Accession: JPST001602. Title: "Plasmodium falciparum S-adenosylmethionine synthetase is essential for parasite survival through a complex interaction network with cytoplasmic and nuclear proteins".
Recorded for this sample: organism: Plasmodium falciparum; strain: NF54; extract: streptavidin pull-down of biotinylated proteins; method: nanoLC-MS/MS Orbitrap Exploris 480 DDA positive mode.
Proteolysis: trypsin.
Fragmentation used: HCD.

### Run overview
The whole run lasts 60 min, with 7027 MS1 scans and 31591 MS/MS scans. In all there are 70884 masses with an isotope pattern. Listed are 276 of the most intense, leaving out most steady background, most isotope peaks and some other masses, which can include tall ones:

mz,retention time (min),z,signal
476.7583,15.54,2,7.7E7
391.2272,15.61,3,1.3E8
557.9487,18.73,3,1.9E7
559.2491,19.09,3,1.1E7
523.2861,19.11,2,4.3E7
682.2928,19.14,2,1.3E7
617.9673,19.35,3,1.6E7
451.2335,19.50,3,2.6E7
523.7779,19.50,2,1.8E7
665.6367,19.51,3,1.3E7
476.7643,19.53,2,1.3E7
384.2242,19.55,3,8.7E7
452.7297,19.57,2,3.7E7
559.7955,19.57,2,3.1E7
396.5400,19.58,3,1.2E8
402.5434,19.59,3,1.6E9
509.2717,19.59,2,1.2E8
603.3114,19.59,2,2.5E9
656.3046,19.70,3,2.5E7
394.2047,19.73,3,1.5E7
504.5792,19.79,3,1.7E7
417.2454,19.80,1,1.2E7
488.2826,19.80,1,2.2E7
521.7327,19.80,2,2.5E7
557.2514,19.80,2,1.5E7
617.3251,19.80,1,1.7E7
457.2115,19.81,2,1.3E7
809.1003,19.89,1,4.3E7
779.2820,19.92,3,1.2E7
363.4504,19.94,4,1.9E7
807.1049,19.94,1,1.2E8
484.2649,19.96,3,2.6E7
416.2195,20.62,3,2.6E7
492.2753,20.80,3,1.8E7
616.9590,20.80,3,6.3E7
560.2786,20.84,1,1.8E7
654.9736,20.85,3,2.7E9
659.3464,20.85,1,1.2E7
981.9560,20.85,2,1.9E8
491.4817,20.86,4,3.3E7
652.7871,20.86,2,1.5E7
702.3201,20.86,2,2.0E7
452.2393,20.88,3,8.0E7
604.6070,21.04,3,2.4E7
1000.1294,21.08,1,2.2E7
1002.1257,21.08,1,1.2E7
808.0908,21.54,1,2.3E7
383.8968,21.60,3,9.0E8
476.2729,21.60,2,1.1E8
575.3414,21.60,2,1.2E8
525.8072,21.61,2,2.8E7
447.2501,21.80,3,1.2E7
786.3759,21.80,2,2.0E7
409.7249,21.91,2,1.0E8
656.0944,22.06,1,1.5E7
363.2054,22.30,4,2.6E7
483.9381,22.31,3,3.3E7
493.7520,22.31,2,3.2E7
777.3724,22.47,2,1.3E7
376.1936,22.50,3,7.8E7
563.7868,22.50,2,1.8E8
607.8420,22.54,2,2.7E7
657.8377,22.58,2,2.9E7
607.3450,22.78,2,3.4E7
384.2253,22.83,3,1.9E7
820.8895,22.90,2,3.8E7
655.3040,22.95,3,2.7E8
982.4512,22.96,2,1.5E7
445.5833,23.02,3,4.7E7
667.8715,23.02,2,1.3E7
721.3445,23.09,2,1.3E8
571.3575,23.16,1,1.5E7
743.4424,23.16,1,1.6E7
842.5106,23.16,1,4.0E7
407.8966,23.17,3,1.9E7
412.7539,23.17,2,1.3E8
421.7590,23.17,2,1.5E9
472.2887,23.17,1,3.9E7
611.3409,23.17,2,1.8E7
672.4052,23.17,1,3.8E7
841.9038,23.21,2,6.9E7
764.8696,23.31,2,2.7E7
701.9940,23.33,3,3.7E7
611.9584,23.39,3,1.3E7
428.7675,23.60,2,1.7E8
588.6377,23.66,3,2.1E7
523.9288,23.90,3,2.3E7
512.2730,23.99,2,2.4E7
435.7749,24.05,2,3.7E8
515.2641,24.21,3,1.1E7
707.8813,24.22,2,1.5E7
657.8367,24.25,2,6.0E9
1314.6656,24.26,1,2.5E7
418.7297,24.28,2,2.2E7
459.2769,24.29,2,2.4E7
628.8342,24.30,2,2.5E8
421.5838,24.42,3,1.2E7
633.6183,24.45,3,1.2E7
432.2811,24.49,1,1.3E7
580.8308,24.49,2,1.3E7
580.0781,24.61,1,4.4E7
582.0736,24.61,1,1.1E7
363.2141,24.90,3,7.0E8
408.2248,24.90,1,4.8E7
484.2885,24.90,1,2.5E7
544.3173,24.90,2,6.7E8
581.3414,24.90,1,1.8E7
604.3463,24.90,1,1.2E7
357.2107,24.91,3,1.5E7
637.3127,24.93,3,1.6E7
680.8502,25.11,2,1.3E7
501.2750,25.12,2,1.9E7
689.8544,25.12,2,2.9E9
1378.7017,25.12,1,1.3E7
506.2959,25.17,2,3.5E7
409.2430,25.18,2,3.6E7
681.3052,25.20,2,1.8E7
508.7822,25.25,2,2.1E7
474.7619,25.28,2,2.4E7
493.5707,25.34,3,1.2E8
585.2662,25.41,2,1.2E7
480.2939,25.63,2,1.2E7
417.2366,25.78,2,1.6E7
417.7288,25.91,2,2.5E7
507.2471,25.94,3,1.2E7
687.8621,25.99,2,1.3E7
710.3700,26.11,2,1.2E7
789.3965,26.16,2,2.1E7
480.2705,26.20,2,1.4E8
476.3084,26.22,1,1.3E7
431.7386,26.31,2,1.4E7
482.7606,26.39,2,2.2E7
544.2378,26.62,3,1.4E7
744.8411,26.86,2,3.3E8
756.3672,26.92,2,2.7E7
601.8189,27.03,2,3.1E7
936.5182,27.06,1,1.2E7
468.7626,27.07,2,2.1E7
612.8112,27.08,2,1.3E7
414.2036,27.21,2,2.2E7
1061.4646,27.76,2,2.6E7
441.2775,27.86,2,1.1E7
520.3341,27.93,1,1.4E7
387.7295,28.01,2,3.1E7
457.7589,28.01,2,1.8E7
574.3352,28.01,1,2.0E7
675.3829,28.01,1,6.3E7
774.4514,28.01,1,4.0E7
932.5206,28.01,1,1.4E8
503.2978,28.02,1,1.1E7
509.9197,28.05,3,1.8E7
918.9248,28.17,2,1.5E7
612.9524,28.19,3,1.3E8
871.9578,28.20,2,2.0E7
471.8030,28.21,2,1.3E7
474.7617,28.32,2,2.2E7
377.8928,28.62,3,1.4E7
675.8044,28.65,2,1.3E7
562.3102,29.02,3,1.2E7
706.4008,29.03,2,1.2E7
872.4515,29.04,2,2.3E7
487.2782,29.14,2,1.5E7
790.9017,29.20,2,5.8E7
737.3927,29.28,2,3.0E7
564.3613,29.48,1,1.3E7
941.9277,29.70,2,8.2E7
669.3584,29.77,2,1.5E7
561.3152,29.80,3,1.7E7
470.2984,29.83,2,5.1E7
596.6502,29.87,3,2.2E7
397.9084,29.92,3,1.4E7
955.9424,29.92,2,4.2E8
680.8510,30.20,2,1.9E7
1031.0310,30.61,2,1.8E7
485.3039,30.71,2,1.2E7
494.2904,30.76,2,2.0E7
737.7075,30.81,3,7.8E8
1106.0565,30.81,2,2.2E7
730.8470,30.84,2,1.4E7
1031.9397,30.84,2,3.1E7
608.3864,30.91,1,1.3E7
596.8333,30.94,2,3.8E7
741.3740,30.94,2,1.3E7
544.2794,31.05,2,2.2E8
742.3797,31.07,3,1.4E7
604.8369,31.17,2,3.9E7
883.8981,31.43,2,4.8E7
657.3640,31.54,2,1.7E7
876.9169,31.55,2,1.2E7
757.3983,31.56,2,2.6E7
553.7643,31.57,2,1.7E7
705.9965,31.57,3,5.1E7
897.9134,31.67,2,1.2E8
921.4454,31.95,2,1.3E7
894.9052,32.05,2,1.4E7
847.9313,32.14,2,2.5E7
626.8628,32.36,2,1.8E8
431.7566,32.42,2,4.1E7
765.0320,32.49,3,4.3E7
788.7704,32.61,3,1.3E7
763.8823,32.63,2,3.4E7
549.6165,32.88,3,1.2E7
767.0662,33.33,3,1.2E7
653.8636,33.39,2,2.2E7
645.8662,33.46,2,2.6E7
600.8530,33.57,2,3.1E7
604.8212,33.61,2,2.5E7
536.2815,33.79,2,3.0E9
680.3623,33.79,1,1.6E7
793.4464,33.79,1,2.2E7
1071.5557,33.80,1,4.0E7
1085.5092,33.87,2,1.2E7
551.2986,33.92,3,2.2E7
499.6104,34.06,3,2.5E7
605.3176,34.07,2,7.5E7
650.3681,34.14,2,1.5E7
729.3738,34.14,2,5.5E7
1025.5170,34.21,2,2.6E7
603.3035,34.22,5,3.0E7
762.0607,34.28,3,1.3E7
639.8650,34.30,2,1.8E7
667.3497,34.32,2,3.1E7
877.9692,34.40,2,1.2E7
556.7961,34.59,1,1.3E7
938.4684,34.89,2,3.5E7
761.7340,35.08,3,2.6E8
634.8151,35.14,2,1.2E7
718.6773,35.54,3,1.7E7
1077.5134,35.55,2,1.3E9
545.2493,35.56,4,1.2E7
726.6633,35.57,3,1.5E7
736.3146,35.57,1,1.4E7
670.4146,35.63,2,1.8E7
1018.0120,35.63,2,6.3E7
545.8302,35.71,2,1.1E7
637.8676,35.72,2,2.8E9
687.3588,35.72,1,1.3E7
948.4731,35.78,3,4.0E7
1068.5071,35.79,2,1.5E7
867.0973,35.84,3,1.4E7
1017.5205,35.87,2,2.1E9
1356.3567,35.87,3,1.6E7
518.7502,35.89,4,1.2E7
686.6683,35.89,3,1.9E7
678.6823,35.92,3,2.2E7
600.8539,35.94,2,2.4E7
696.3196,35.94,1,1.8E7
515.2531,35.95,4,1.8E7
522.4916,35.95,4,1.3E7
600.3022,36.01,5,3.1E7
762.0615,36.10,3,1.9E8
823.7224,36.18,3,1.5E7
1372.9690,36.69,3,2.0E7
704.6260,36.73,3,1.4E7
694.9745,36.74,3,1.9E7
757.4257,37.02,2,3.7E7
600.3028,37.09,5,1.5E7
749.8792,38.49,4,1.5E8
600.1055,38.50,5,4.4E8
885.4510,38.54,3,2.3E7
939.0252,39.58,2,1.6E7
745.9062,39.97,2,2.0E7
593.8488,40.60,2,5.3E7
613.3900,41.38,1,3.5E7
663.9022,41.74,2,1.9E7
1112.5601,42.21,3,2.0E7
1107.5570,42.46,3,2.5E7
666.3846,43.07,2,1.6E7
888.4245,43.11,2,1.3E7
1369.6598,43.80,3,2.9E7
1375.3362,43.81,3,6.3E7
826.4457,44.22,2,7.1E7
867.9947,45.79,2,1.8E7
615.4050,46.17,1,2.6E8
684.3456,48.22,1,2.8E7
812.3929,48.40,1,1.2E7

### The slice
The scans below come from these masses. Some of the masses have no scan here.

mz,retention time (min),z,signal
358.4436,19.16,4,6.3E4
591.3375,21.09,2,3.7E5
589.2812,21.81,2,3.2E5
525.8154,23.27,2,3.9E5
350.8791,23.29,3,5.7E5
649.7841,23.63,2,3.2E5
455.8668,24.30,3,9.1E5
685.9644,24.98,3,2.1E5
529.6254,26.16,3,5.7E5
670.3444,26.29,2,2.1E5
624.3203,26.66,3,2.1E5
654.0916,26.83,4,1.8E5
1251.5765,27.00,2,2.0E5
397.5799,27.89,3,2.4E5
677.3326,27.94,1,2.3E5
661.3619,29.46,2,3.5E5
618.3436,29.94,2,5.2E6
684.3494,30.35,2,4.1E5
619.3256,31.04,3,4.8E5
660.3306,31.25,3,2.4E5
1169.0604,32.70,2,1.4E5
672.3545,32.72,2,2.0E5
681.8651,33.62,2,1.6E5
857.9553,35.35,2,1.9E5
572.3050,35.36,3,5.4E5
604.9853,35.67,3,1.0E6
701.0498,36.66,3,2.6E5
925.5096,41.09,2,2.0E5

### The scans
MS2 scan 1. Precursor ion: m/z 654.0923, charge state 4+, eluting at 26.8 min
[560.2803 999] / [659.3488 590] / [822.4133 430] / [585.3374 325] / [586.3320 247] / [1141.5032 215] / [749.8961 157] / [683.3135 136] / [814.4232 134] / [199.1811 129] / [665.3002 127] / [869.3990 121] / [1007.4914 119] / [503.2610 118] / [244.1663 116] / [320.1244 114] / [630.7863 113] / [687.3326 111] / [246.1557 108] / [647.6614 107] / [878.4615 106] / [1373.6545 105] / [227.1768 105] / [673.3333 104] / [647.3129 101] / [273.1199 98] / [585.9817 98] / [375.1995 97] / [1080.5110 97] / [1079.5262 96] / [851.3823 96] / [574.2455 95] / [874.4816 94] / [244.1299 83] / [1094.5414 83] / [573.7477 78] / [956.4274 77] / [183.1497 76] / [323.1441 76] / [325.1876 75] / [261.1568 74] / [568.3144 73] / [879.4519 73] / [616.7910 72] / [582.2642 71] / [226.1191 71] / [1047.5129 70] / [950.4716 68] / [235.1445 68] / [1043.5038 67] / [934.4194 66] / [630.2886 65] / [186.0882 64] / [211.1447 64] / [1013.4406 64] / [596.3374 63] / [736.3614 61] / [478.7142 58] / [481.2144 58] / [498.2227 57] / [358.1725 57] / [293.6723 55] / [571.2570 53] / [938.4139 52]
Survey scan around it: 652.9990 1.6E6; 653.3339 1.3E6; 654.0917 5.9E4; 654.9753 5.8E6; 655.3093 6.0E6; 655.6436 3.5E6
Candidate peptides: no reliable match
Several fragments fit a peptide of similar m/z: NAHSATTWSGQYVGGAEAR (3+, m/z 654.98): b2 186.0882, y2 246.1557, b3 323.1441, y3 375.1995, b5 481.2144, y5 503.2610, y6 560.2803, b6 582.2642, y7 659.3488, b7 683.3135, y8 822.4133, y9 950.4716, b9 956.4274, y10 1007.4914, b10 1013.4406, b11 1141.5032

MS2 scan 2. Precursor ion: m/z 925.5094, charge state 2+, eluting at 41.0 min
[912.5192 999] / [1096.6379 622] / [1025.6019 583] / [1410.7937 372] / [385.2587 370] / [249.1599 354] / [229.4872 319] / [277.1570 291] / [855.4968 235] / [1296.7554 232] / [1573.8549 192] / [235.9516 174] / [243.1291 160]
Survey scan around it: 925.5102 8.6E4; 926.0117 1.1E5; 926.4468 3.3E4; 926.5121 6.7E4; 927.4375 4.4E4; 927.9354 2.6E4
Candidate peptides: {"LYYNSLALGELVEPIR": "almost certain"}
Identified fragments:
[912.5192 999] "y8" / [1096.6379 622] "y10" / [1025.6019 583] "y9" / [1410.7937 372] "y13" / [385.2587 370] "y3" / [249.1599 354] "a2" / [229.4872 319] "?" / [277.1570 291] "b2" / [855.4968 235] "y7" / [1296.7554 232] "y12" / [1573.8549 192] "y14" / [235.9516 174] "?" / [243.1291 160] "?"

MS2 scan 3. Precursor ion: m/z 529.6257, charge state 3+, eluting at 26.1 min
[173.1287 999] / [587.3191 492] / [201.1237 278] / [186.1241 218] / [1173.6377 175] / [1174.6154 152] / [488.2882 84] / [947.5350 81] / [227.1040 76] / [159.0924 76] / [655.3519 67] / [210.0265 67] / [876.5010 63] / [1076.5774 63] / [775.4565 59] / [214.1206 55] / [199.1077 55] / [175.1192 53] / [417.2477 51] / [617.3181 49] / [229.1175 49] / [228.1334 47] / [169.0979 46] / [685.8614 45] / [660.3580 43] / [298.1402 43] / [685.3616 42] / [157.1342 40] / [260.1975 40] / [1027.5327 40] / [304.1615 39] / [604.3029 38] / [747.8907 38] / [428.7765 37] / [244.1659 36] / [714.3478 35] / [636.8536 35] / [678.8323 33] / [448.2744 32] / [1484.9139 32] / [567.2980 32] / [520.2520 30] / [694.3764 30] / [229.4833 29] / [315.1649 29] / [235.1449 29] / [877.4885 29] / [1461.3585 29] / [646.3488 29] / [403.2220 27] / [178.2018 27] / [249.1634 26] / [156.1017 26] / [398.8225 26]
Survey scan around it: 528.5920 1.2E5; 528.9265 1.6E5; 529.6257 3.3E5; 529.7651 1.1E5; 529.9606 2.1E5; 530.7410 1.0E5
Candidate peptides: {"SLNVPEATKNC(cam)LLK": "almost certain"}
Identified fragments:
[173.1287 999] "a2" / [587.3191 492] "y10 2+" / [201.1237 278] "b2" / [186.1241 218] "internal NV-CO" / [1173.6377 175] "y10" / [1174.6154 152] "?" / [488.2882 84] "?" / [947.5350 81] "y8" / [227.1040 76] "internal PE" / [159.0924 76] "?" / [655.3519 67] "?" / [210.0265 67] "?" / [876.5010 63] "y7" / [1076.5774 63] "y9" / [775.4565 59] "y6" / [214.1206 55] "internal NV" / [199.1077 55] "internal PE-CO" / [175.1192 53] "?" / [417.2477 51] "?" / [617.3181 49] "?" / [229.1175 49] "?" / [228.1334 47] "internal LN" / [169.0979 46] "?" / [685.8614 45] "y12-NH3 2+ isotope" / [660.3580 43] "?" / [298.1402 43] "b3-NH3" / [685.3616 42] "y12-NH3 2+" / [157.1342 40] "?" / [260.1975 40] "y2" / [1027.5327 40] "?" / [304.1615 39] "?" / [604.3029 38] "?" / [747.8907 38] "?" / [428.7765 37] "?" / [244.1659 36] "?" / [714.3478 35] "?" / [636.8536 35] "y11 2+" / [678.8323 33] "?" / [448.2744 32] "?" / [1484.9139 32] "?" / [567.2980 32] "?" / [520.2520 30] "?" / [694.3764 30] "?" / [229.4833 29] "?" / [315.1649 29] "b3" / [235.1449 29] "?" / [877.4885 29] "?" / [1461.3585 29] "?" / [646.3488 29] "?" / [403.2220 27] "?" / [178.2018 27] "?" / [249.1634 26] "?" / [156.1017 26] "?" / [398.8225 26] "?"

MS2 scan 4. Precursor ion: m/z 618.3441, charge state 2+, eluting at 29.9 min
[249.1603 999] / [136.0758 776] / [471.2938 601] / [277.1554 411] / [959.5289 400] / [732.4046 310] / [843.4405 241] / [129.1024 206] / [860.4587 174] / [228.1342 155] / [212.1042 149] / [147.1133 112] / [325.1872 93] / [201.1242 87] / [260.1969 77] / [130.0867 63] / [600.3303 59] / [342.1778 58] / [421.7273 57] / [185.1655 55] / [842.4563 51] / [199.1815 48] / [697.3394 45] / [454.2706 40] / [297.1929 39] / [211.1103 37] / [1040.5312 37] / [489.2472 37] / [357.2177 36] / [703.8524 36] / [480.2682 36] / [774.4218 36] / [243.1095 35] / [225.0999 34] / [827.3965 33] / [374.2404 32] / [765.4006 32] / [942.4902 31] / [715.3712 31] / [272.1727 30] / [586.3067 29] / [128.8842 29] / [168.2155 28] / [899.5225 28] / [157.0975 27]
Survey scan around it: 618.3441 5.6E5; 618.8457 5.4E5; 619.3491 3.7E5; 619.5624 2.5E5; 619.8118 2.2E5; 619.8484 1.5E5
Candidate peptides: {"YIVQNFPNIK": "almost certain"}
Identified fragments:
[249.1603 999] "a2" / [136.0758 776] "imm. Y" / [471.2938 601] "y4" / [277.1554 411] "b2" / [959.5289 400] "y8" / [732.4046 310] "y6" / [843.4405 241] "y7-NH3" / [129.1024 206] "y1-H2O" / [860.4587 174] "y7" / [228.1342 155] "internal VQ" / [212.1042 149] "internal PN" / [147.1133 112] "y1" / [325.1872 93] "internal PNI" / [201.1242 87] "?" / [260.1969 77] "y2" / [130.0867 63] "y1-NH3" / [600.3303 59] "?" / [342.1778 58] "internal VQN" / [421.7273 57] "?" / [185.1655 55] "?" / [842.4563 51] "?" / [199.1815 48] "?" / [697.3394 45] "?" / [454.2706 40] "y4-NH3" / [297.1929 39] "?" / [211.1103 37] "?" / [1040.5312 37] "?" / [489.2472 37] "internal VQNF" / [357.2177 36] "y3-NH3" / [703.8524 36] "?" / [480.2682 36] "y8 2+" / [774.4218 36] "?" / [243.1095 35] "internal QN" / [225.0999 34] "?" / [827.3965 33] "?" / [374.2404 32] "y3" / [765.4006 32] "b6" / [942.4902 31] "?" / [715.3712 31] "y6-NH3" / [272.1727 30] "?" / [586.3067 29] "?" / [128.8842 29] "?" / [168.2155 28] "?" / [899.5225 28] "?" / [157.0975 27] "?"

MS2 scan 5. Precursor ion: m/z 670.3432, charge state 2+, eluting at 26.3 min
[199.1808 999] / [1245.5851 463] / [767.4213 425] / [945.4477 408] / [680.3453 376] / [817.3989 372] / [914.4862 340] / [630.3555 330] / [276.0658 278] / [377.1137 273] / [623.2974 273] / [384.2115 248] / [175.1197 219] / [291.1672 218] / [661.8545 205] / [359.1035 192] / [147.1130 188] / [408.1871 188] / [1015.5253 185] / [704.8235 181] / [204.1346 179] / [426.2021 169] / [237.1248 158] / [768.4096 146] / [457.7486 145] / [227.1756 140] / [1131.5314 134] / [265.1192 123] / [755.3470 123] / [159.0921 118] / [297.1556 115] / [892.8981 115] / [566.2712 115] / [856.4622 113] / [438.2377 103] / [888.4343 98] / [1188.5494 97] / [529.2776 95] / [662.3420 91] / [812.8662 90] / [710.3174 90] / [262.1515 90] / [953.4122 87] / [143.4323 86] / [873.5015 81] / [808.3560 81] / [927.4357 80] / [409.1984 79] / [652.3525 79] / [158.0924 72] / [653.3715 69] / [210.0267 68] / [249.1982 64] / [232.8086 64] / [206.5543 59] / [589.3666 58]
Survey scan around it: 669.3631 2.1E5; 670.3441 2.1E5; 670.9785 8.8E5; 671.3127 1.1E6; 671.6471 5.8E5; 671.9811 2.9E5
Candidate peptides: {"(pyro)-QNVTFHNEVLR": "almost certain"}
Identified fragments:
[199.1808 999] "?" / [1245.5851 463] "?" / [767.4213 425] "y6" / [945.4477 408] "?" / [680.3453 376] "?" / [817.3989 372] "?" / [914.4862 340] "y7" / [630.3555 330] "y5" / [276.0658 278] "?" / [377.1137 273] "?" / [623.2974 273] "?" / [384.2115 248] "y6 2+" / [175.1197 219] "y1" / [291.1672 218] "?" / [661.8545 205] "?" / [359.1035 192] "?" / [147.1130 188] "?" / [408.1871 188] "b4-H2O" / [1015.5253 185] "y8" / [704.8235 181] "?" / [204.1346 179] "?" / [426.2021 169] "b4" / [237.1248 158] "?" / [768.4096 146] "?" / [457.7486 145] "y7 2+" / [227.1756 140] "?" / [1131.5314 134] "?" / [265.1192 123] "?" / [755.3470 123] "?" / [159.0921 118] "?" / [297.1556 115] "a3" / [892.8981 115] "?" / [566.2712 115] "?" / [856.4622 113] "?" / [438.2377 103] "?" / [888.4343 98] "?" / [1188.5494 97] "?" / [529.2776 95] "?" / [662.3420 91] "?" / [812.8662 90] "?" / [710.3174 90] "b6" / [262.1515 90] "?" / [953.4122 87] "b8" / [143.4323 86] "?" / [873.5015 81] "?" / [808.3560 81] "?" / [927.4357 80] "?" / [409.1984 79] "?" / [652.3525 79] "?" / [158.0924 72] "y1-NH3" / [653.3715 69] "?" / [210.0267 68] "?" / [249.1982 64] "?" / [232.8086 64] "?" / [206.5543 59] "?" / [589.3666 58] "?"
Likely interfering peptide: IIC(cam)DTYGGWGAHGGGAFSGK (3+, m/z 670.98): y1 147.1130, y2 204.1346, b2 227.1756, y3 291.1672, y4 438.2377, y9 817.3989, y10 888.4343, y12 1131.5314, y13 1188.5494, y14 1245.5851

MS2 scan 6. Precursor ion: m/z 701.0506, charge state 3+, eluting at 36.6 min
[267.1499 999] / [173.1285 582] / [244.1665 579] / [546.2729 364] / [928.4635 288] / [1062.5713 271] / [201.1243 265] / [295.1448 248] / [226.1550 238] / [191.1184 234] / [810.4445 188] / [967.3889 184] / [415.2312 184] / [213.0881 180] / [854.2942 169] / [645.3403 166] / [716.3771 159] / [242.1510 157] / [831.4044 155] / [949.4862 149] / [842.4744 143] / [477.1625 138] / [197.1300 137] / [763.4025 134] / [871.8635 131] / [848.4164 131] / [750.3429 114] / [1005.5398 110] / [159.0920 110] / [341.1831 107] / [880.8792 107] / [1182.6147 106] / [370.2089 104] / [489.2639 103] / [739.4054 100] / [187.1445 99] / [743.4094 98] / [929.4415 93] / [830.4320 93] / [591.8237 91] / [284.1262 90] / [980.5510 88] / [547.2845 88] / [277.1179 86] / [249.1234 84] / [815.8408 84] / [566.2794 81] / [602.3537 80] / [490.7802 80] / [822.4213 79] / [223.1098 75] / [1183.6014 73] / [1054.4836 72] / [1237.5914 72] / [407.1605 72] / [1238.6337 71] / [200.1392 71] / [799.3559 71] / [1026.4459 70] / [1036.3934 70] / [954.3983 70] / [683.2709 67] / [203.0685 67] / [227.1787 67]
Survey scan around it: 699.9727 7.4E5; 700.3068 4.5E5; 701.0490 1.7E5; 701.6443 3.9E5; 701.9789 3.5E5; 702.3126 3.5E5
Candidate peptides: {"SILQQLENLGYVEQNPKK": "more likely than not", "SILQQLENLGYVEQNKPK": "less likely"}
The peaks leave doubt about the order of one residue pair.
Identified fragments, taking the likeliest candidate:
[267.1499 999] "?" / [173.1285 582] "a2" / [244.1665 579] "?" / [546.2729 364] "?" / [928.4635 288] "?" / [1062.5713 271] "y9" / [201.1243 265] "b2" / [295.1448 248] "?" / [226.1550 238] "?" / [191.1184 234] "?" / [810.4445 188] "?" / [967.3889 184] "?" / [415.2312 184] "?" / [213.0881 180] "?" / [854.2942 169] "?" / [645.3403 166] "y11 2+" / [716.3771 159] "?" / [242.1510 157] "?" / [831.4044 155] "?" / [949.4862 149] "?" / [842.4744 143] "y7" / [477.1625 138] "?" / [197.1300 137] "?" / [763.4025 134] "?" / [871.8635 131] "?" / [848.4164 131] "?" / [750.3429 114] "?" / [1005.5398 110] "y8" / [159.0920 110] "?" / [341.1831 107] "?" / [880.8792 107] "?" / [1182.6147 106] "?" / [370.2089 104] "?" / [489.2639 103] "?" / [739.4054 100] "?" / [187.1445 99] "?" / [743.4094 98] "y6" / [929.4415 93] "?" / [830.4320 93] "y14 2+" / [591.8237 91] "?" / [284.1262 90] "?" / [980.5510 88] "?" / [547.2845 88] "?" / [277.1179 86] "?" / [249.1234 84] "?" / [815.8408 84] "?" / [566.2794 81] "?" / [602.3537 80] "?" / [490.7802 80] "?" / [822.4213 79] "?" / [223.1098 75] "?" / [1183.6014 73] "?" / [1054.4836 72] "?" / [1237.5914 72] "?" / [407.1605 72] "?" / [1238.6337 71] "?" / [200.1392 71] "?" / [799.3559 71] "?" / [1026.4459 70] "?" / [1036.3934 70] "?" / [954.3983 70] "?" / [683.2709 67] "?" / [203.0685 67] "?" / [227.1787 67] "?"

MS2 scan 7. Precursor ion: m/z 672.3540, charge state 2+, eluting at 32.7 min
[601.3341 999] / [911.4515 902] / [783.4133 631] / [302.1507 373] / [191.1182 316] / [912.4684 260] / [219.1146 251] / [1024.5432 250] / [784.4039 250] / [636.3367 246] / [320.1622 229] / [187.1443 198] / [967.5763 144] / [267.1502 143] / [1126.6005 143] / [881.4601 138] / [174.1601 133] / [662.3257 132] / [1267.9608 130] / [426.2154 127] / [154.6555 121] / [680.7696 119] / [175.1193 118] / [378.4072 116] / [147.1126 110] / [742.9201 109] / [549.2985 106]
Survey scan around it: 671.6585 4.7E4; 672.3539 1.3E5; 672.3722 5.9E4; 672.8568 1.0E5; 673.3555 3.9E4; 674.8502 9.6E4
Candidate peptides: {"AFTIQFSSSLSR": "almost certain"}
Identified fragments:
[601.3341 999] "?" / [911.4515 902] "y8" / [783.4133 631] "y7" / [302.1507 373] "b3-H2O" / [191.1182 316] "a2" / [912.4684 260] "?" / [219.1146 251] "b2" / [1024.5432 250] "y9" / [784.4039 250] "?" / [636.3367 246] "y6" / [320.1622 229] "b3" / [187.1443 198] "?" / [967.5763 144] "?" / [267.1502 143] "?" / [1126.6005 143] "?" / [881.4601 138] "?" / [174.1601 133] "?" / [662.3257 132] "?" / [1267.9608 130] "?" / [426.2154 127] "?" / [154.6555 121] "?" / [680.7696 119] "?" / [175.1193 118] "y1" / [378.4072 116] "?" / [147.1126 110] "?" / [742.9201 109] "?" / [549.2985 106] "y5"

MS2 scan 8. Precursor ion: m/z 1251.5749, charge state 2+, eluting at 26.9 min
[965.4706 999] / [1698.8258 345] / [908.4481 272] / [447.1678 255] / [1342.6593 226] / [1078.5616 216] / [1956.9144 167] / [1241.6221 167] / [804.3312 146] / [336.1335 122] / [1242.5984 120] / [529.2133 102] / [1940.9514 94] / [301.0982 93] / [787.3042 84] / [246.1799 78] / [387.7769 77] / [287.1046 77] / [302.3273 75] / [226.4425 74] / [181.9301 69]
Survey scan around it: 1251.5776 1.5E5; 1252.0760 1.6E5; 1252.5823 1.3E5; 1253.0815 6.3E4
Candidate peptides: {"C(cam)SAQVGNSPC(cam)VTYIGPGSSGNYVK": "highly likely"}
Identified fragments:
[965.4706 999] "y10" / [1698.8258 345] "y16" / [908.4481 272] "y9" / [447.1678 255] "b4" / [1342.6593 226] "y13" / [1078.5616 216] "y11" / [1956.9144 167] "y19" / [1241.6221 167] "y12" / [804.3312 146] "b8" / [336.1335 122] "?" / [1242.5984 120] "?" / [529.2133 102] "b5-NH3" / [1940.9514 94] "?" / [301.0982 93] "b3-H2O" / [787.3042 84] "b8-NH3" / [246.1799 78] "y2" / [387.7769 77] "?" / [287.1046 77] "?" / [302.3273 75] "?" / [226.4425 74] "?" / [181.9301 69] "?"

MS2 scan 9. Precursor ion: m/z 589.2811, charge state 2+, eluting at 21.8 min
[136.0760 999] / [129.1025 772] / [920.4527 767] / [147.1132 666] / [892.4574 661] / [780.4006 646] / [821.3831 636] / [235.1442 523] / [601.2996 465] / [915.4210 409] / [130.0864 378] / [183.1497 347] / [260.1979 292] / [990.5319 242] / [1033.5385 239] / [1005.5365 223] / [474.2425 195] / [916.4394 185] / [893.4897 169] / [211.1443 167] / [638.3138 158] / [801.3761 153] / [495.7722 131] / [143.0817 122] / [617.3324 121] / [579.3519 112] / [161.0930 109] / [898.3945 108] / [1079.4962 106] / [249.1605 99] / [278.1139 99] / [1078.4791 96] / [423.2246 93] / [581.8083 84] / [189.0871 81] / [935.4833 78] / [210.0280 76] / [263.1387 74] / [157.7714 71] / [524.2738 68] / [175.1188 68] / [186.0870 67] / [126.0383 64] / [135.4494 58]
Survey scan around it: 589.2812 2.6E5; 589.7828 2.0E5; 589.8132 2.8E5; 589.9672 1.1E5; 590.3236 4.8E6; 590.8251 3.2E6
Candidate peptides: {"VYNYNTFEK": "almost certain"}
Identified fragments:
[136.0760 999] "imm. Y" / [129.1025 772] "y1-H2O" / [920.4527 767] "?" / [147.1132 666] "y1" / [892.4574 661] "?" / [780.4006 646] "?" / [821.3831 636] "?" / [235.1442 523] "a2" / [601.2996 465] "?" / [915.4210 409] "y7" / [130.0864 378] "y1-NH3" / [183.1497 347] "?" / [260.1979 292] "?" / [990.5319 242] "?" / [1033.5385 239] "?" / [1005.5365 223] "?" / [474.2425 195] "?" / [916.4394 185] "?" / [893.4897 169] "?" / [211.1443 167] "?" / [638.3138 158] "y5" / [801.3761 153] "y6" / [495.7722 131] "?" / [143.0817 122] "?" / [617.3324 121] "?" / [579.3519 112] "?" / [161.0930 109] "?" / [898.3945 108] "y7-NH3" / [1079.4962 106] "?" / [249.1605 99] "?" / [278.1139 99] "?" / [1078.4791 96] "y8" / [423.2246 93] "y3" / [581.8083 84] "?" / [189.0871 81] "?" / [935.4833 78] "?" / [210.0280 76] "?" / [263.1387 74] "b2" / [157.7714 71] "?" / [524.2738 68] "y4" / [175.1188 68] "?" / [186.0870 67] "?" / [126.0383 64] "?" / [135.4494 58] "?"

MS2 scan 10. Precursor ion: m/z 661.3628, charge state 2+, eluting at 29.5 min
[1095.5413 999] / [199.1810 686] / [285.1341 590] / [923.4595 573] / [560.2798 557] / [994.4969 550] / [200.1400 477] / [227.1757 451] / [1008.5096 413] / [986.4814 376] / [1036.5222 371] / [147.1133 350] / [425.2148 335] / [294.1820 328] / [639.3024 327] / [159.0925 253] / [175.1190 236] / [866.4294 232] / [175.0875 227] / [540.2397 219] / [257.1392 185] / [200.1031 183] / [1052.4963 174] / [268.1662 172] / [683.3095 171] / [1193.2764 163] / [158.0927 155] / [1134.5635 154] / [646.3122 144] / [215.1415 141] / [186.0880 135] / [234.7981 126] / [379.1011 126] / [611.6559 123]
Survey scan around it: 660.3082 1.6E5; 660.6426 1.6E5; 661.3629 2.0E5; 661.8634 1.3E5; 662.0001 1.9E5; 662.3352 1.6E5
Candidate peptides: {"ILTAGNLVDSYR": "almost certain"}
Identified fragments:
[1095.5413 999] "y10" / [199.1810 686] "a2" / [285.1341 590] "?" / [923.4595 573] "y8" / [560.2798 557] "?" / [994.4969 550] "y9" / [200.1400 477] "?" / [227.1757 451] "b2" / [1008.5096 413] "?" / [986.4814 376] "?" / [1036.5222 371] "?" / [147.1133 350] "?" / [425.2148 335] "y3" / [294.1820 328] "?" / [639.3024 327] "?" / [159.0925 253] "?" / [175.1190 236] "y1" / [866.4294 232] "y7" / [175.0875 227] "?" / [540.2397 219] "y4" / [257.1392 185] "?" / [200.1031 183] "?" / [1052.4963 174] "?" / [268.1662 172] "?" / [683.3095 171] "?" / [1193.2764 163] "?" / [158.0927 155] "y1-NH3" / [1134.5635 154] "?" / [646.3122 144] "?" / [215.1415 141] "?" / [186.0880 135] "?" / [234.7981 126] "?" / [379.1011 126] "?" / [611.6559 123] "?"

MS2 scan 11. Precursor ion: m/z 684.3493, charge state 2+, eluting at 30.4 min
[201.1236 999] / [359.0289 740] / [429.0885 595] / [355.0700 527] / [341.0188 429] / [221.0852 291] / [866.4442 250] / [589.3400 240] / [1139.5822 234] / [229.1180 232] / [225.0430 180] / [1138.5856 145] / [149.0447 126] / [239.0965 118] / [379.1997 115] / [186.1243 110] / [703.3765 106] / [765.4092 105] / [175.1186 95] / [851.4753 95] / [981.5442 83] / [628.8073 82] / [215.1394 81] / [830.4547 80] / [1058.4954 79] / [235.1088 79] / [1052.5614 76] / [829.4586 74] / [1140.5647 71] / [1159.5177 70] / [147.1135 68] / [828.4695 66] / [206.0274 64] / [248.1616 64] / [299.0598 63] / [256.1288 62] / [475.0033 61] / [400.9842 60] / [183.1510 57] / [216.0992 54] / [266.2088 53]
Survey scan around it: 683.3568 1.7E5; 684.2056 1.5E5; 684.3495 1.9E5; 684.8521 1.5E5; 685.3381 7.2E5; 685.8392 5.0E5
Candidate peptides: {"DISSVYNPIMTK": "almost certain"}
Identified fragments:
[201.1236 999] "a2" / [359.0289 740] "?" / [429.0885 595] "?" / [355.0700 527] "?" / [341.0188 429] "?" / [221.0852 291] "?" / [866.4442 250] "y7" / [589.3400 240] "y5" / [1139.5822 234] "y10" / [229.1180 232] "b2" / [225.0430 180] "?" / [1138.5856 145] "?" / [149.0447 126] "?" / [239.0965 118] "?" / [379.1997 115] "y3" / [186.1243 110] "?" / [703.3765 106] "y6" / [765.4092 105] "?" / [175.1186 95] "?" / [851.4753 95] "?" / [981.5442 83] "?" / [628.8073 82] "?" / [215.1394 81] "?" / [830.4547 80] "?" / [1058.4954 79] "?" / [235.1088 79] "?" / [1052.5614 76] "y9" / [829.4586 74] "?" / [1140.5647 71] "?" / [1159.5177 70] "?" / [147.1135 68] "y1" / [828.4695 66] "?" / [206.0274 64] "?" / [248.1616 64] "y2" / [299.0598 63] "?" / [256.1288 62] "?" / [475.0033 61] "?" / [400.9842 60] "?" / [183.1510 57] "?" / [216.0992 54] "?" / [266.2088 53] "?"

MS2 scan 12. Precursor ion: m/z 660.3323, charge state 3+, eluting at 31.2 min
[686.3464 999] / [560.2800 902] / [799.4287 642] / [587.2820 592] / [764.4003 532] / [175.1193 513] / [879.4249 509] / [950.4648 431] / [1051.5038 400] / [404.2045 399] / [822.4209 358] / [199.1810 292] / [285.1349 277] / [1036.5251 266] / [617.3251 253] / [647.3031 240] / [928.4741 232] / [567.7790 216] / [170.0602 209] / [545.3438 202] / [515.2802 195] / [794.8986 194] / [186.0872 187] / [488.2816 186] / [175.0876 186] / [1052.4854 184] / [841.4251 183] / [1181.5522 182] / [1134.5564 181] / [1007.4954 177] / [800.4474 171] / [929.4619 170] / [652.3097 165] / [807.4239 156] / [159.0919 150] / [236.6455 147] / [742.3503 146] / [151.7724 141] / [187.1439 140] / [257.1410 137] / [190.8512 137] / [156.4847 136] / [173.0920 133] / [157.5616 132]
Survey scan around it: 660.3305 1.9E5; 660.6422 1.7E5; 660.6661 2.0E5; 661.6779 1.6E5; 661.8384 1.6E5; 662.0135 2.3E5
Candidate peptides: {"LRDSDVIETADFEEAIR": "almost certain"}
Identified fragments:
[686.3464 999] "b6" / [560.2800 902] "?" / [799.4287 642] "b7" / [587.2820 592] "b5" / [764.4003 532] "y6" / [175.1193 513] "y1" / [879.4249 509] "y7" / [950.4648 431] "y8" / [1051.5038 400] "y9" / [404.2045 399] "?" / [822.4209 358] "?" / [199.1810 292] "?" / [285.1349 277] "b5-H2O 2+" / [1036.5251 266] "?" / [617.3251 253] "y5" / [647.3031 240] "?" / [928.4741 232] "b8" / [567.7790 216] "?" / [170.0602 209] "?" / [545.3438 202] "?" / [515.2802 195] "?" / [794.8986 194] "?" / [186.0872 187] "?" / [488.2816 186] "y4" / [175.0876 186] "?" / [1052.4854 184] "?" / [841.4251 183] "?" / [1181.5522 182] "?" / [1134.5564 181] "?" / [1007.4954 177] "?" / [800.4474 171] "?" / [929.4619 170] "?" / [652.3097 165] "?" / [807.4239 156] "?" / [159.0919 150] "?" / [236.6455 147] "?" / [742.3503 146] "?" / [151.7724 141] "?" / [187.1439 140] "?" / [257.1410 137] "?" / [190.8512 137] "?" / [156.4847 136] "?" / [173.0920 133] "internal TA" / [157.5616 132] "?"

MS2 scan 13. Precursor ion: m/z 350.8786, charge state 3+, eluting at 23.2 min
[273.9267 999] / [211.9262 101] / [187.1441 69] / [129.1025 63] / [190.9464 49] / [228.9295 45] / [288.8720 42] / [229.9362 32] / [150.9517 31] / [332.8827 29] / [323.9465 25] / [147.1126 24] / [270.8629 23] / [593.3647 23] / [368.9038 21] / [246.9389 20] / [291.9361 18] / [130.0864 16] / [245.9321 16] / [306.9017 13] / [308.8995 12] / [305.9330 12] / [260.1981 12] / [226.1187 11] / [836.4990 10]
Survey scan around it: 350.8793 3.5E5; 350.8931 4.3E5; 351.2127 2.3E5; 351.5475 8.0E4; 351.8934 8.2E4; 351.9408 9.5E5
Candidate peptides: {"TLDKYGLIK": "highly likely"}
Identified fragments:
[273.9267 999] "?" / [211.9262 101] "?" / [187.1441 69] "y3 2+" / [129.1025 63] "y1-H2O" / [190.9464 49] "?" / [228.9295 45] "?" / [288.8720 42] "?" / [229.9362 32] "?" / [150.9517 31] "?" / [332.8827 29] "?" / [323.9465 25] "?" / [147.1126 24] "y1" / [270.8629 23] "?" / [593.3647 23] "y5" / [368.9038 21] "?" / [246.9389 20] "?" / [291.9361 18] "?" / [130.0864 16] "y1-NH3" / [245.9321 16] "?" / [306.9017 13] "?" / [308.8995 12] "?" / [305.9330 12] "?" / [260.1981 12] "y2" / [226.1187 11] "?" / [836.4990 10] "?"

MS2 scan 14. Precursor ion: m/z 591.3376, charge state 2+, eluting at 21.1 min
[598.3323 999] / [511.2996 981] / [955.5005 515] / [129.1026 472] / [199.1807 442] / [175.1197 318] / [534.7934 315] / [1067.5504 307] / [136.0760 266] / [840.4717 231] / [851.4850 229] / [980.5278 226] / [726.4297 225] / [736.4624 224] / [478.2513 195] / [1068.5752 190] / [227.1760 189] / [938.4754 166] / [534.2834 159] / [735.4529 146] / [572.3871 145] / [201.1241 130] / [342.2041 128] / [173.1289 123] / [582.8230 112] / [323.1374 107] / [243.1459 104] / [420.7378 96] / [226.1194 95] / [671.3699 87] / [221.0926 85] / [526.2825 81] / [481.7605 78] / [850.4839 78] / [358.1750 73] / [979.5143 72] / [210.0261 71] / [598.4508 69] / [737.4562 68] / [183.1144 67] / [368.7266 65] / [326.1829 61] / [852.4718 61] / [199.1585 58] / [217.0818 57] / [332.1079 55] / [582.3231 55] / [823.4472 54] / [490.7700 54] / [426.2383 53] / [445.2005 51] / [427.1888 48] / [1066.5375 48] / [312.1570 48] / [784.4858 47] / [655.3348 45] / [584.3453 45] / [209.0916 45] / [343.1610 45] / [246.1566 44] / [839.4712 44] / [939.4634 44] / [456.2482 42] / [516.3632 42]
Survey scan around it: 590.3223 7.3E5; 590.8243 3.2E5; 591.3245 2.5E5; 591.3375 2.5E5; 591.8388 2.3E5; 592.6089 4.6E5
Candidate peptides: {"ILDNKSPAPAR": "almost certain"}
Identified fragments:
[598.3323 999] "y6" / [511.2996 981] "y5" / [955.5005 515] "y9" / [129.1026 472] "?" / [199.1807 442] "a2" / [175.1197 318] "y1" / [534.7934 315] "y10 2+" / [1067.5504 307] "?" / [136.0760 266] "?" / [840.4717 231] "y8" / [851.4850 229] "?" / [980.5278 226] "?" / [726.4297 225] "y7" / [736.4624 224] "?" / [478.2513 195] "y9 2+" / [1068.5752 190] "y10" / [227.1760 189] "b2" / [938.4754 166] "y9-NH3" / [534.2834 159] "?" / [735.4529 146] "?" / [572.3871 145] "?" / [201.1241 130] "?" / [342.2041 128] "b3" / [173.1289 123] "?" / [582.8230 112] "p-NH3 2+" / [323.1374 107] "?" / [243.1459 104] "internal NK" / [420.7378 96] "y8 2+" / [226.1194 95] "?" / [671.3699 87] "b6" / [221.0926 85] "?" / [526.2825 81] "y10-NH3 2+" / [481.7605 78] "?" / [850.4839 78] "?" / [358.1750 73] "internal DNK" / [979.5143 72] "?" / [210.0261 71] "?" / [598.4508 69] "?" / [737.4562 68] "?" / [183.1144 67] "?" / [368.7266 65] "?" / [326.1829 61] "y3-NH3" / [852.4718 61] "?" / [199.1585 58] "?" / [217.0818 57] "?" / [332.1079 55] "?" / [582.3231 55] "p-H2O 2+" / [823.4472 54] "y8-NH3" / [490.7700 54] "?" / [426.2383 53] "?" / [445.2005 51] "?" / [427.1888 48] "?" / [1066.5375 48] "?" / [312.1570 48] "?" / [784.4858 47] "?" / [655.3348 45] "?" / [584.3453 45] "b5" / [209.0916 45] "?" / [343.1610 45] "internal LDN" / [246.1566 44] "y2" / [839.4712 44] "b8" / [939.4634 44] "?" / [456.2482 42] "b4" / [516.3632 42] "?"

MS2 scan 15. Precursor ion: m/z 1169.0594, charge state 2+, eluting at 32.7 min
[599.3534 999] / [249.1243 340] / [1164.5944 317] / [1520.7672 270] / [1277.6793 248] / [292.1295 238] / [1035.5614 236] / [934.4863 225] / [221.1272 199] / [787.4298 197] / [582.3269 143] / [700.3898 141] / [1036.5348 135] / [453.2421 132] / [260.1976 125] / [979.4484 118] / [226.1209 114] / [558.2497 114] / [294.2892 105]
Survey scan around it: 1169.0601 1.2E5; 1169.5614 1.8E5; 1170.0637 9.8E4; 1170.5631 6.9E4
Candidate peptides: {"TFYQNYNEIETFSTPQNLK": "almost certain"}
Identified fragments:
[599.3534 999] "y5" / [249.1243 340] "b2" / [1164.5944 317] "y10" / [1520.7672 270] "y13" / [1277.6793 248] "y11" / [292.1295 238] "internal YQ" / [1035.5614 236] "?" / [934.4863 225] "?" / [221.1272 199] "a2" / [787.4298 197] "y7" / [582.3269 143] "y5-NH3" / [700.3898 141] "?" / [1036.5348 135] "?" / [453.2421 132] "?" / [260.1976 125] "y2" / [979.4484 118] "?" / [226.1209 114] "internal PQ" / [558.2497 114] "?" / [294.2892 105] "?"

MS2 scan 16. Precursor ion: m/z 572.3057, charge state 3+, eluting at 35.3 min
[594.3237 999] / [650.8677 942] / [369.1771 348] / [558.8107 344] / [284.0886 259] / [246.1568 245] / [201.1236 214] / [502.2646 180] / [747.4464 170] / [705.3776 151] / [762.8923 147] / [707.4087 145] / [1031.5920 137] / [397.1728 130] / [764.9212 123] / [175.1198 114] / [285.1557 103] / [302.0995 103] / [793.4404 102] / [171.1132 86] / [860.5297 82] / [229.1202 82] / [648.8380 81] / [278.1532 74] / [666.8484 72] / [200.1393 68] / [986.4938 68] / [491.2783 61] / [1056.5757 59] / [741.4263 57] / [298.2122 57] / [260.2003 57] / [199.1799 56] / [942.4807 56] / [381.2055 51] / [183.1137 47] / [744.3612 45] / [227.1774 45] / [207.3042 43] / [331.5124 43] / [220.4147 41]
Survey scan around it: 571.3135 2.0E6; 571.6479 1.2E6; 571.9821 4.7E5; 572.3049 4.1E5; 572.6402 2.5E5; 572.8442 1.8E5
Candidate peptides: {"EGDILALLETEREAR": "almost certain"}
Identified fragments:
[594.3237 999] "y10 2+" / [650.8677 942] "y11 2+" / [369.1771 348] "?" / [558.8107 344] "y9 2+" / [284.0886 259] "b3-H2O" / [246.1568 245] "y2" / [201.1236 214] "internal DI-CO" / [502.2646 180] "y8 2+" / [747.4464 170] "?" / [705.3776 151] "?" / [762.8923 147] "?" / [707.4087 145] "y12 2+" / [1031.5920 137] "?" / [397.1728 130] "b4-H2O" / [764.9212 123] "y13 2+" / [175.1198 114] "y1" / [285.1557 103] "?" / [302.0995 103] "b3" / [793.4404 102] "y14 2+" / [171.1132 86] "?" / [860.5297 82] "?" / [229.1202 82] "internal DI" / [648.8380 81] "?" / [278.1532 74] "?" / [666.8484 72] "?" / [200.1393 68] "?" / [986.4938 68] "y8-NH3" / [491.2783 61] "?" / [1056.5757 59] "?" / [741.4263 57] "?" / [298.2122 57] "internal ILA" / [260.2003 57] "?" / [199.1799 56] "internal IL-CO" / [942.4807 56] "?" / [381.2055 51] "y6 2+" / [183.1137 47] "?" / [744.3612 45] "y6-NH3" / [227.1774 45] "internal IL" / [207.3042 43] "?" / [331.5124 43] "?" / [220.4147 41] "?"

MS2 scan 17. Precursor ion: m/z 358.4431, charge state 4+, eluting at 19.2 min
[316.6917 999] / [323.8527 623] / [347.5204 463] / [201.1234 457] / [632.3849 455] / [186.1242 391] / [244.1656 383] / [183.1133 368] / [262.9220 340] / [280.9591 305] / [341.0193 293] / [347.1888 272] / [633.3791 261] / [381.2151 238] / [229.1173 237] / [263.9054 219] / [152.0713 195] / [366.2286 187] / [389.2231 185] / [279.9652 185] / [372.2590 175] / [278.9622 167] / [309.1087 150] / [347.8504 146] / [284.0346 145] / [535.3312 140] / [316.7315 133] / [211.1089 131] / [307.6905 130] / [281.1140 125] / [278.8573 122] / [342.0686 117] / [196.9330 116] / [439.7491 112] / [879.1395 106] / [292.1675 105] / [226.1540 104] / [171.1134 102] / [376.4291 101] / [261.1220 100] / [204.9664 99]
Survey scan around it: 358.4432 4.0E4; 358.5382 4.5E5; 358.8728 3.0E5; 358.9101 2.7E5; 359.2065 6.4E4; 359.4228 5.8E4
Candidate peptides: {"NSC(cam)NIPIPPPPPK": "more likely than not"}
Identified fragments:
[316.6917 999] "y6 2+" / [323.8527 623] "?" / [347.5204 463] "?" / [201.1234 457] "?" / [632.3849 455] "y6" / [186.1242 391] "?" / [244.1656 383] "y2" / [183.1133 368] "?" / [262.9220 340] "?" / [280.9591 305] "?" / [341.0193 293] "?" / [347.1888 272] "?" / [633.3791 261] "?" / [381.2151 238] "?" / [229.1173 237] "?" / [263.9054 219] "?" / [152.0713 195] "?" / [366.2286 187] "?" / [389.2231 185] "internal PPPP" / [279.9652 185] "?" / [372.2590 175] "?" / [278.9622 167] "?" / [309.1087 150] "?" / [347.8504 146] "?" / [284.0346 145] "?" / [535.3312 140] "y5" / [316.7315 133] "?" / [211.1089 131] "?" / [307.6905 130] "?" / [281.1140 125] "?" / [278.8573 122] "?" / [342.0686 117] "?" / [196.9330 116] "?" / [439.7491 112] "?" / [879.1395 106] "?" / [292.1675 105] "internal PPP" / [226.1540 104] "y2-H2O" / [171.1134 102] "y3 2+" / [376.4291 101] "?" / [261.1220 100] "?" / [204.9664 99] "?"

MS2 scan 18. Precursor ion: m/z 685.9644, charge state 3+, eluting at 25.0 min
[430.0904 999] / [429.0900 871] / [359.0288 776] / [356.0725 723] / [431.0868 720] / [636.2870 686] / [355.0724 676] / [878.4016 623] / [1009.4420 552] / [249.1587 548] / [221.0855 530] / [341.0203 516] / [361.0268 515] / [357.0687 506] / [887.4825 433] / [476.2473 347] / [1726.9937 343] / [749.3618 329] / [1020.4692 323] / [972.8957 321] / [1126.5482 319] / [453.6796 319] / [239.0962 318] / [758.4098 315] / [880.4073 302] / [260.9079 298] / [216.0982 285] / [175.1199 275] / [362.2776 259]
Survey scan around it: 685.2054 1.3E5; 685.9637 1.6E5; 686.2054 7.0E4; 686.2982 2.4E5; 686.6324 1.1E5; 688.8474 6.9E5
Candidate peptides: {"IYEAHC(cam)C(cam)LMEIC(cam)SQNK": "highly likely"}
Identified fragments:
[430.0904 999] "?" / [429.0900 871] "?" / [359.0288 776] "?" / [356.0725 723] "?" / [431.0868 720] "?" / [636.2870 686] "y5" / [355.0724 676] "?" / [878.4016 623] "y7" / [1009.4420 552] "y8" / [249.1587 548] "a2" / [221.0855 530] "?" / [341.0203 516] "?" / [361.0268 515] "?" / [357.0687 506] "?" / [887.4825 433] "?" / [476.2473 347] "y4" / [1726.9937 343] "?" / [749.3618 329] "y6" / [1020.4692 323] "?" / [972.8957 321] "?" / [1126.5482 319] "?" / [453.6796 319] "?" / [239.0962 318] "?" / [758.4098 315] "?" / [880.4073 302] "?" / [260.9079 298] "?" / [216.0982 285] "?" / [175.1199 275] "?" / [362.2776 259] "?"

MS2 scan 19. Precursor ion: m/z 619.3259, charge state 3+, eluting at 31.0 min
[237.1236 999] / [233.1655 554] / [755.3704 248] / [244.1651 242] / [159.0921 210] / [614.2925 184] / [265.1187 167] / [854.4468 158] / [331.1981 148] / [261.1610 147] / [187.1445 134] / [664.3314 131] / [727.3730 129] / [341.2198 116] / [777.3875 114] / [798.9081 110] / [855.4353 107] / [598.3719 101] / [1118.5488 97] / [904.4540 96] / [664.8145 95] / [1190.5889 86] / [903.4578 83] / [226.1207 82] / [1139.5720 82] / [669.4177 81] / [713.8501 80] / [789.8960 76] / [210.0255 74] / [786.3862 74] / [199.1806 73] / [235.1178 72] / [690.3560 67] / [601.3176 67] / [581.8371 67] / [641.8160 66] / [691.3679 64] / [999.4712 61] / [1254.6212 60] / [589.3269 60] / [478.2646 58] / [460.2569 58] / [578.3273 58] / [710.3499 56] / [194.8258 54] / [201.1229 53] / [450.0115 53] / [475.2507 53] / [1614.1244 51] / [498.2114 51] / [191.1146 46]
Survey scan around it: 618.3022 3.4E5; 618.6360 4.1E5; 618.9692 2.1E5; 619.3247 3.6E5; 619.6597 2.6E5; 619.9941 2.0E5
Candidate peptides: {"FLVDKNGEVVNYFSPK": "almost certain"}
Identified fragments:
[237.1236 999] "?" / [233.1655 554] "a2" / [755.3704 248] "y6" / [244.1651 242] "y2" / [159.0921 210] "?" / [614.2925 184] "?" / [265.1187 167] "?" / [854.4468 158] "y7" / [331.1981 148] "y3" / [261.1610 147] "b2" / [187.1445 134] "?" / [664.3314 131] "?" / [727.3730 129] "?" / [341.2198 116] "?" / [777.3875 114] "?" / [798.9081 110] "?" / [855.4353 107] "b15 2+" / [598.3719 101] "?" / [1118.5488 97] "?" / [904.4540 96] "?" / [664.8145 95] "?" / [1190.5889 86] "?" / [903.4578 83] "b8" / [226.1207 82] "?" / [1139.5720 82] "y10" / [669.4177 81] "?" / [713.8501 80] "?" / [789.8960 76] "y14-NH3 2+" / [210.0255 74] "?" / [786.3862 74] "?" / [199.1806 73] "?" / [235.1178 72] "?" / [690.3560 67] "?" / [601.3176 67] "?" / [581.8371 67] "?" / [641.8160 66] "?" / [691.3679 64] "y12 2+" / [999.4712 61] "?" / [1254.6212 60] "?" / [589.3269 60] "?" / [478.2646 58] "y4" / [460.2569 58] "y4-H2O" / [578.3273 58] "?" / [710.3499 56] "?" / [194.8258 54] "?" / [201.1229 53] "?" / [450.0115 53] "?" / [475.2507 53] "b4" / [1614.1244 51] "?" / [498.2114 51] "?" / [191.1146 46] "?"

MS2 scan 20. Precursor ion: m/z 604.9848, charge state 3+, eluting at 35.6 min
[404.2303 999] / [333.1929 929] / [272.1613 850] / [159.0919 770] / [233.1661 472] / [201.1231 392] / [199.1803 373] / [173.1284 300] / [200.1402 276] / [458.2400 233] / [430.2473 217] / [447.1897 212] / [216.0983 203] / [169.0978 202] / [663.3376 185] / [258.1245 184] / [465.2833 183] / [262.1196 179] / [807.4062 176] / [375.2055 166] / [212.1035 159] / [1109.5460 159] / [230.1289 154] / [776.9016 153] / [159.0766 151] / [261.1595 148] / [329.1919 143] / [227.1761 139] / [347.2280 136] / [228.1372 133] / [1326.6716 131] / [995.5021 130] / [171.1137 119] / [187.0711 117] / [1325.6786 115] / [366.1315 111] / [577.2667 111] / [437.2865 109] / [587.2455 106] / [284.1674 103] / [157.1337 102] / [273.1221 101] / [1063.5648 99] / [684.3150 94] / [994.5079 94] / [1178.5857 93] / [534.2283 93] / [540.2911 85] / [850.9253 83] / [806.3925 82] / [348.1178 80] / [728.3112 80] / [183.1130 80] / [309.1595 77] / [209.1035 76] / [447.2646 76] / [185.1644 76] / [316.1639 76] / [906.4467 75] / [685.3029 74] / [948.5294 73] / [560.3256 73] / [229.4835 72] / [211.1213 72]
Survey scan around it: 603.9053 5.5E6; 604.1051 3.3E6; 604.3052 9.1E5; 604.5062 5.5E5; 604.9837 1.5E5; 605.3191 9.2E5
Candidate peptides: {"IFNLFDDDKTGSISLK": "highly likely"}
Identified fragments:
[404.2303 999] "?" / [333.1929 929] "?" / [272.1613 850] "?" / [159.0919 770] "?" / [233.1661 472] "a2" / [201.1231 392] "?" / [199.1803 373] "?" / [173.1284 300] "?" / [200.1402 276] "?" / [458.2400 233] "?" / [430.2473 217] "?" / [447.1897 212] "?" / [216.0983 203] "?" / [169.0978 202] "?" / [663.3376 185] "y12 2+" / [258.1245 184] "?" / [465.2833 183] "?" / [262.1196 179] "?" / [807.4062 176] "?" / [375.2055 166] "b3" / [212.1035 159] "?" / [1109.5460 159] "?" / [230.1289 154] "?" / [776.9016 153] "y14 2+" / [159.0766 151] "?" / [261.1595 148] "b2" / [329.1919 143] "?" / [227.1761 139] "?" / [347.2280 136] "y3" / [228.1372 133] "?" / [1326.6716 131] "y12 isotope" / [995.5021 130] "?" / [171.1137 119] "?" / [187.0711 117] "?" / [1325.6786 115] "y12" / [366.1315 111] "?" / [577.2667 111] "?" / [437.2865 109] "?" / [587.2455 106] "?" / [284.1674 103] "?" / [157.1337 102] "?" / [273.1221 101] "?" / [1063.5648 99] "y10" / [684.3150 94] "?" / [994.5079 94] "?" / [1178.5857 93] "y11" / [534.2283 93] "?" / [540.2911 85] "?" / [850.9253 83] "?" / [806.3925 82] "?" / [348.1178 80] "?" / [728.3112 80] "?" / [183.1130 80] "?" / [309.1595 77] "?" / [209.1035 76] "?" / [447.2646 76] "?" / [185.1644 76] "?" / [316.1639 76] "?" / [906.4467 75] "?" / [685.3029 74] "?" / [948.5294 73] "y9" / [560.3256 73] "?" / [229.4835 72] "?" / [211.1213 72] "?"

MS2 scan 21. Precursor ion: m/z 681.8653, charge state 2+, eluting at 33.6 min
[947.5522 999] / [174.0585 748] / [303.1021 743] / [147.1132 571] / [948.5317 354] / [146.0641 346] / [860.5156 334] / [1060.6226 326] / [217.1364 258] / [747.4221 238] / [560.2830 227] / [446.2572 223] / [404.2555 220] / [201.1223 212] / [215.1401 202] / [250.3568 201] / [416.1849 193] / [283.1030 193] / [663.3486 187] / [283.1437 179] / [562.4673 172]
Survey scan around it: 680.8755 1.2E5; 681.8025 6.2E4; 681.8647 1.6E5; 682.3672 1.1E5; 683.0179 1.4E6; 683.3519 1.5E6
Candidate peptides: {"(ac)-MELSIETLKEK": "almost certain"}
Identified fragments:
[947.5522 999] "y8" / [174.0585 748] "b1" / [303.1021 743] "b2" / [147.1132 571] "y1" / [948.5317 354] "?" / [146.0641 346] "a1" / [860.5156 334] "y7" / [1060.6226 326] "y9" / [217.1364 258] "?" / [747.4221 238] "y6" / [560.2830 227] "?" / [446.2572 223] "?" / [404.2555 220] "y3" / [201.1223 212] "internal LS" / [215.1401 202] "internal TL" / [250.3568 201] "?" / [416.1849 193] "b3" / [283.1030 193] "?" / [663.3486 187] "?" / [283.1437 179] "?" / [562.4673 172] "?"

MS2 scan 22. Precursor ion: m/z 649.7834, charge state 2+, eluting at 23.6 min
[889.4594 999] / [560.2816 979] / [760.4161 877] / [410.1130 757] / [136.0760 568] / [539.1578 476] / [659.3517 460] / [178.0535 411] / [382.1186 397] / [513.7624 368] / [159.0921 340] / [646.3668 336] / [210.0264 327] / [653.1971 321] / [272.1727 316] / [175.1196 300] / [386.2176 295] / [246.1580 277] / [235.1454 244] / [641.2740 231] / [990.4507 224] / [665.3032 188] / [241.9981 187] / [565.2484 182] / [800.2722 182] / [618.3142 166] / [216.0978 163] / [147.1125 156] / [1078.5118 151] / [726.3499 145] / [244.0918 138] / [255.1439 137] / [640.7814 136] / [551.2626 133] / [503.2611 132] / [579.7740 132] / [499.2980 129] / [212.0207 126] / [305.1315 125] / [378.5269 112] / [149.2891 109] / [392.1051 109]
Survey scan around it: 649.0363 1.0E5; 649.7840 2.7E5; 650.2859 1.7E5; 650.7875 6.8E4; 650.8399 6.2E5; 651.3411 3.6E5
Candidate peptides: none found

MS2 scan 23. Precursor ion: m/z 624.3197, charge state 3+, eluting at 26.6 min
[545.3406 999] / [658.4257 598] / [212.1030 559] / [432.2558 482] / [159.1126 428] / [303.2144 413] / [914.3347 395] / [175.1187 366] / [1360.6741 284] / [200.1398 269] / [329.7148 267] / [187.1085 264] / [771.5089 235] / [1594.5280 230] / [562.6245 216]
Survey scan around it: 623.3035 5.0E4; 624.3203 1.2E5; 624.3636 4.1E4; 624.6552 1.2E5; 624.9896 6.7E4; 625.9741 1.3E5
Candidate peptides: {"VSPNIDDEDDIIIEKR": "almost certain"}
Identified fragments:
[545.3406 999] "y4" / [658.4257 598] "y5" / [212.1030 559] "internal PN" / [432.2558 482] "y3" / [159.1126 428] "a2" / [303.2144 413] "y2" / [914.3347 395] "?" / [175.1187 366] "y1" / [1360.6741 284] "?" / [200.1398 269] "?" / [329.7148 267] "y5 2+" / [187.1085 264] "b2" / [771.5089 235] "y6" / [1594.5280 230] "?" / [562.6245 216] "?"

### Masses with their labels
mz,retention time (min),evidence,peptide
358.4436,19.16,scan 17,NSC(cam)NIPIPPPPPK (uncertain)
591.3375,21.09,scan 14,ILDNKSPAPAR
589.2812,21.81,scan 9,VYNYNTFEK
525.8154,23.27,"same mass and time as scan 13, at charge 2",TLDKYGLIK
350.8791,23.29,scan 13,TLDKYGLIK
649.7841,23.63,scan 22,no label
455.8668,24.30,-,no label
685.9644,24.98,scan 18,IYEAHC(cam)C(cam)LMEIC(cam)SQNK
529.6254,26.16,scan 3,SLNVPEATKNC(cam)LLK
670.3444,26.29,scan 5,(pyro)-QNVTFHNEVLR
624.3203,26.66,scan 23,VSPNIDDEDDIIIEKR
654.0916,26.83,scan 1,no label
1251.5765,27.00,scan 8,C(cam)SAQVGNSPC(cam)VTYIGPGSSGNYVK
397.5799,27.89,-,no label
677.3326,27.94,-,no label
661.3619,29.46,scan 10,ILTAGNLVDSYR
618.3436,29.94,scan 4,YIVQNFPNIK
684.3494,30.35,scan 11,DISSVYNPIMTK
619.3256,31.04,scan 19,FLVDKNGEVVNYFSPK
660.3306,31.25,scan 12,LRDSDVIETADFEEAIR
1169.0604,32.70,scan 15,TFYQNYNEIETFSTPQNLK
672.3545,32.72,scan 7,AFTIQFSSSLSR
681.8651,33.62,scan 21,(ac)-MELSIETLKEK
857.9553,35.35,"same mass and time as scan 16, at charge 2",EGDILALLETEREAR
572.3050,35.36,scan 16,EGDILALLETEREAR
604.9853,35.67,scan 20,IFNLFDDDKTGSISLK
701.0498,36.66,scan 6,SILQQLENLGYVEQNPKK (uncertain)
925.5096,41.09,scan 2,LYYNSLALGELVEPIR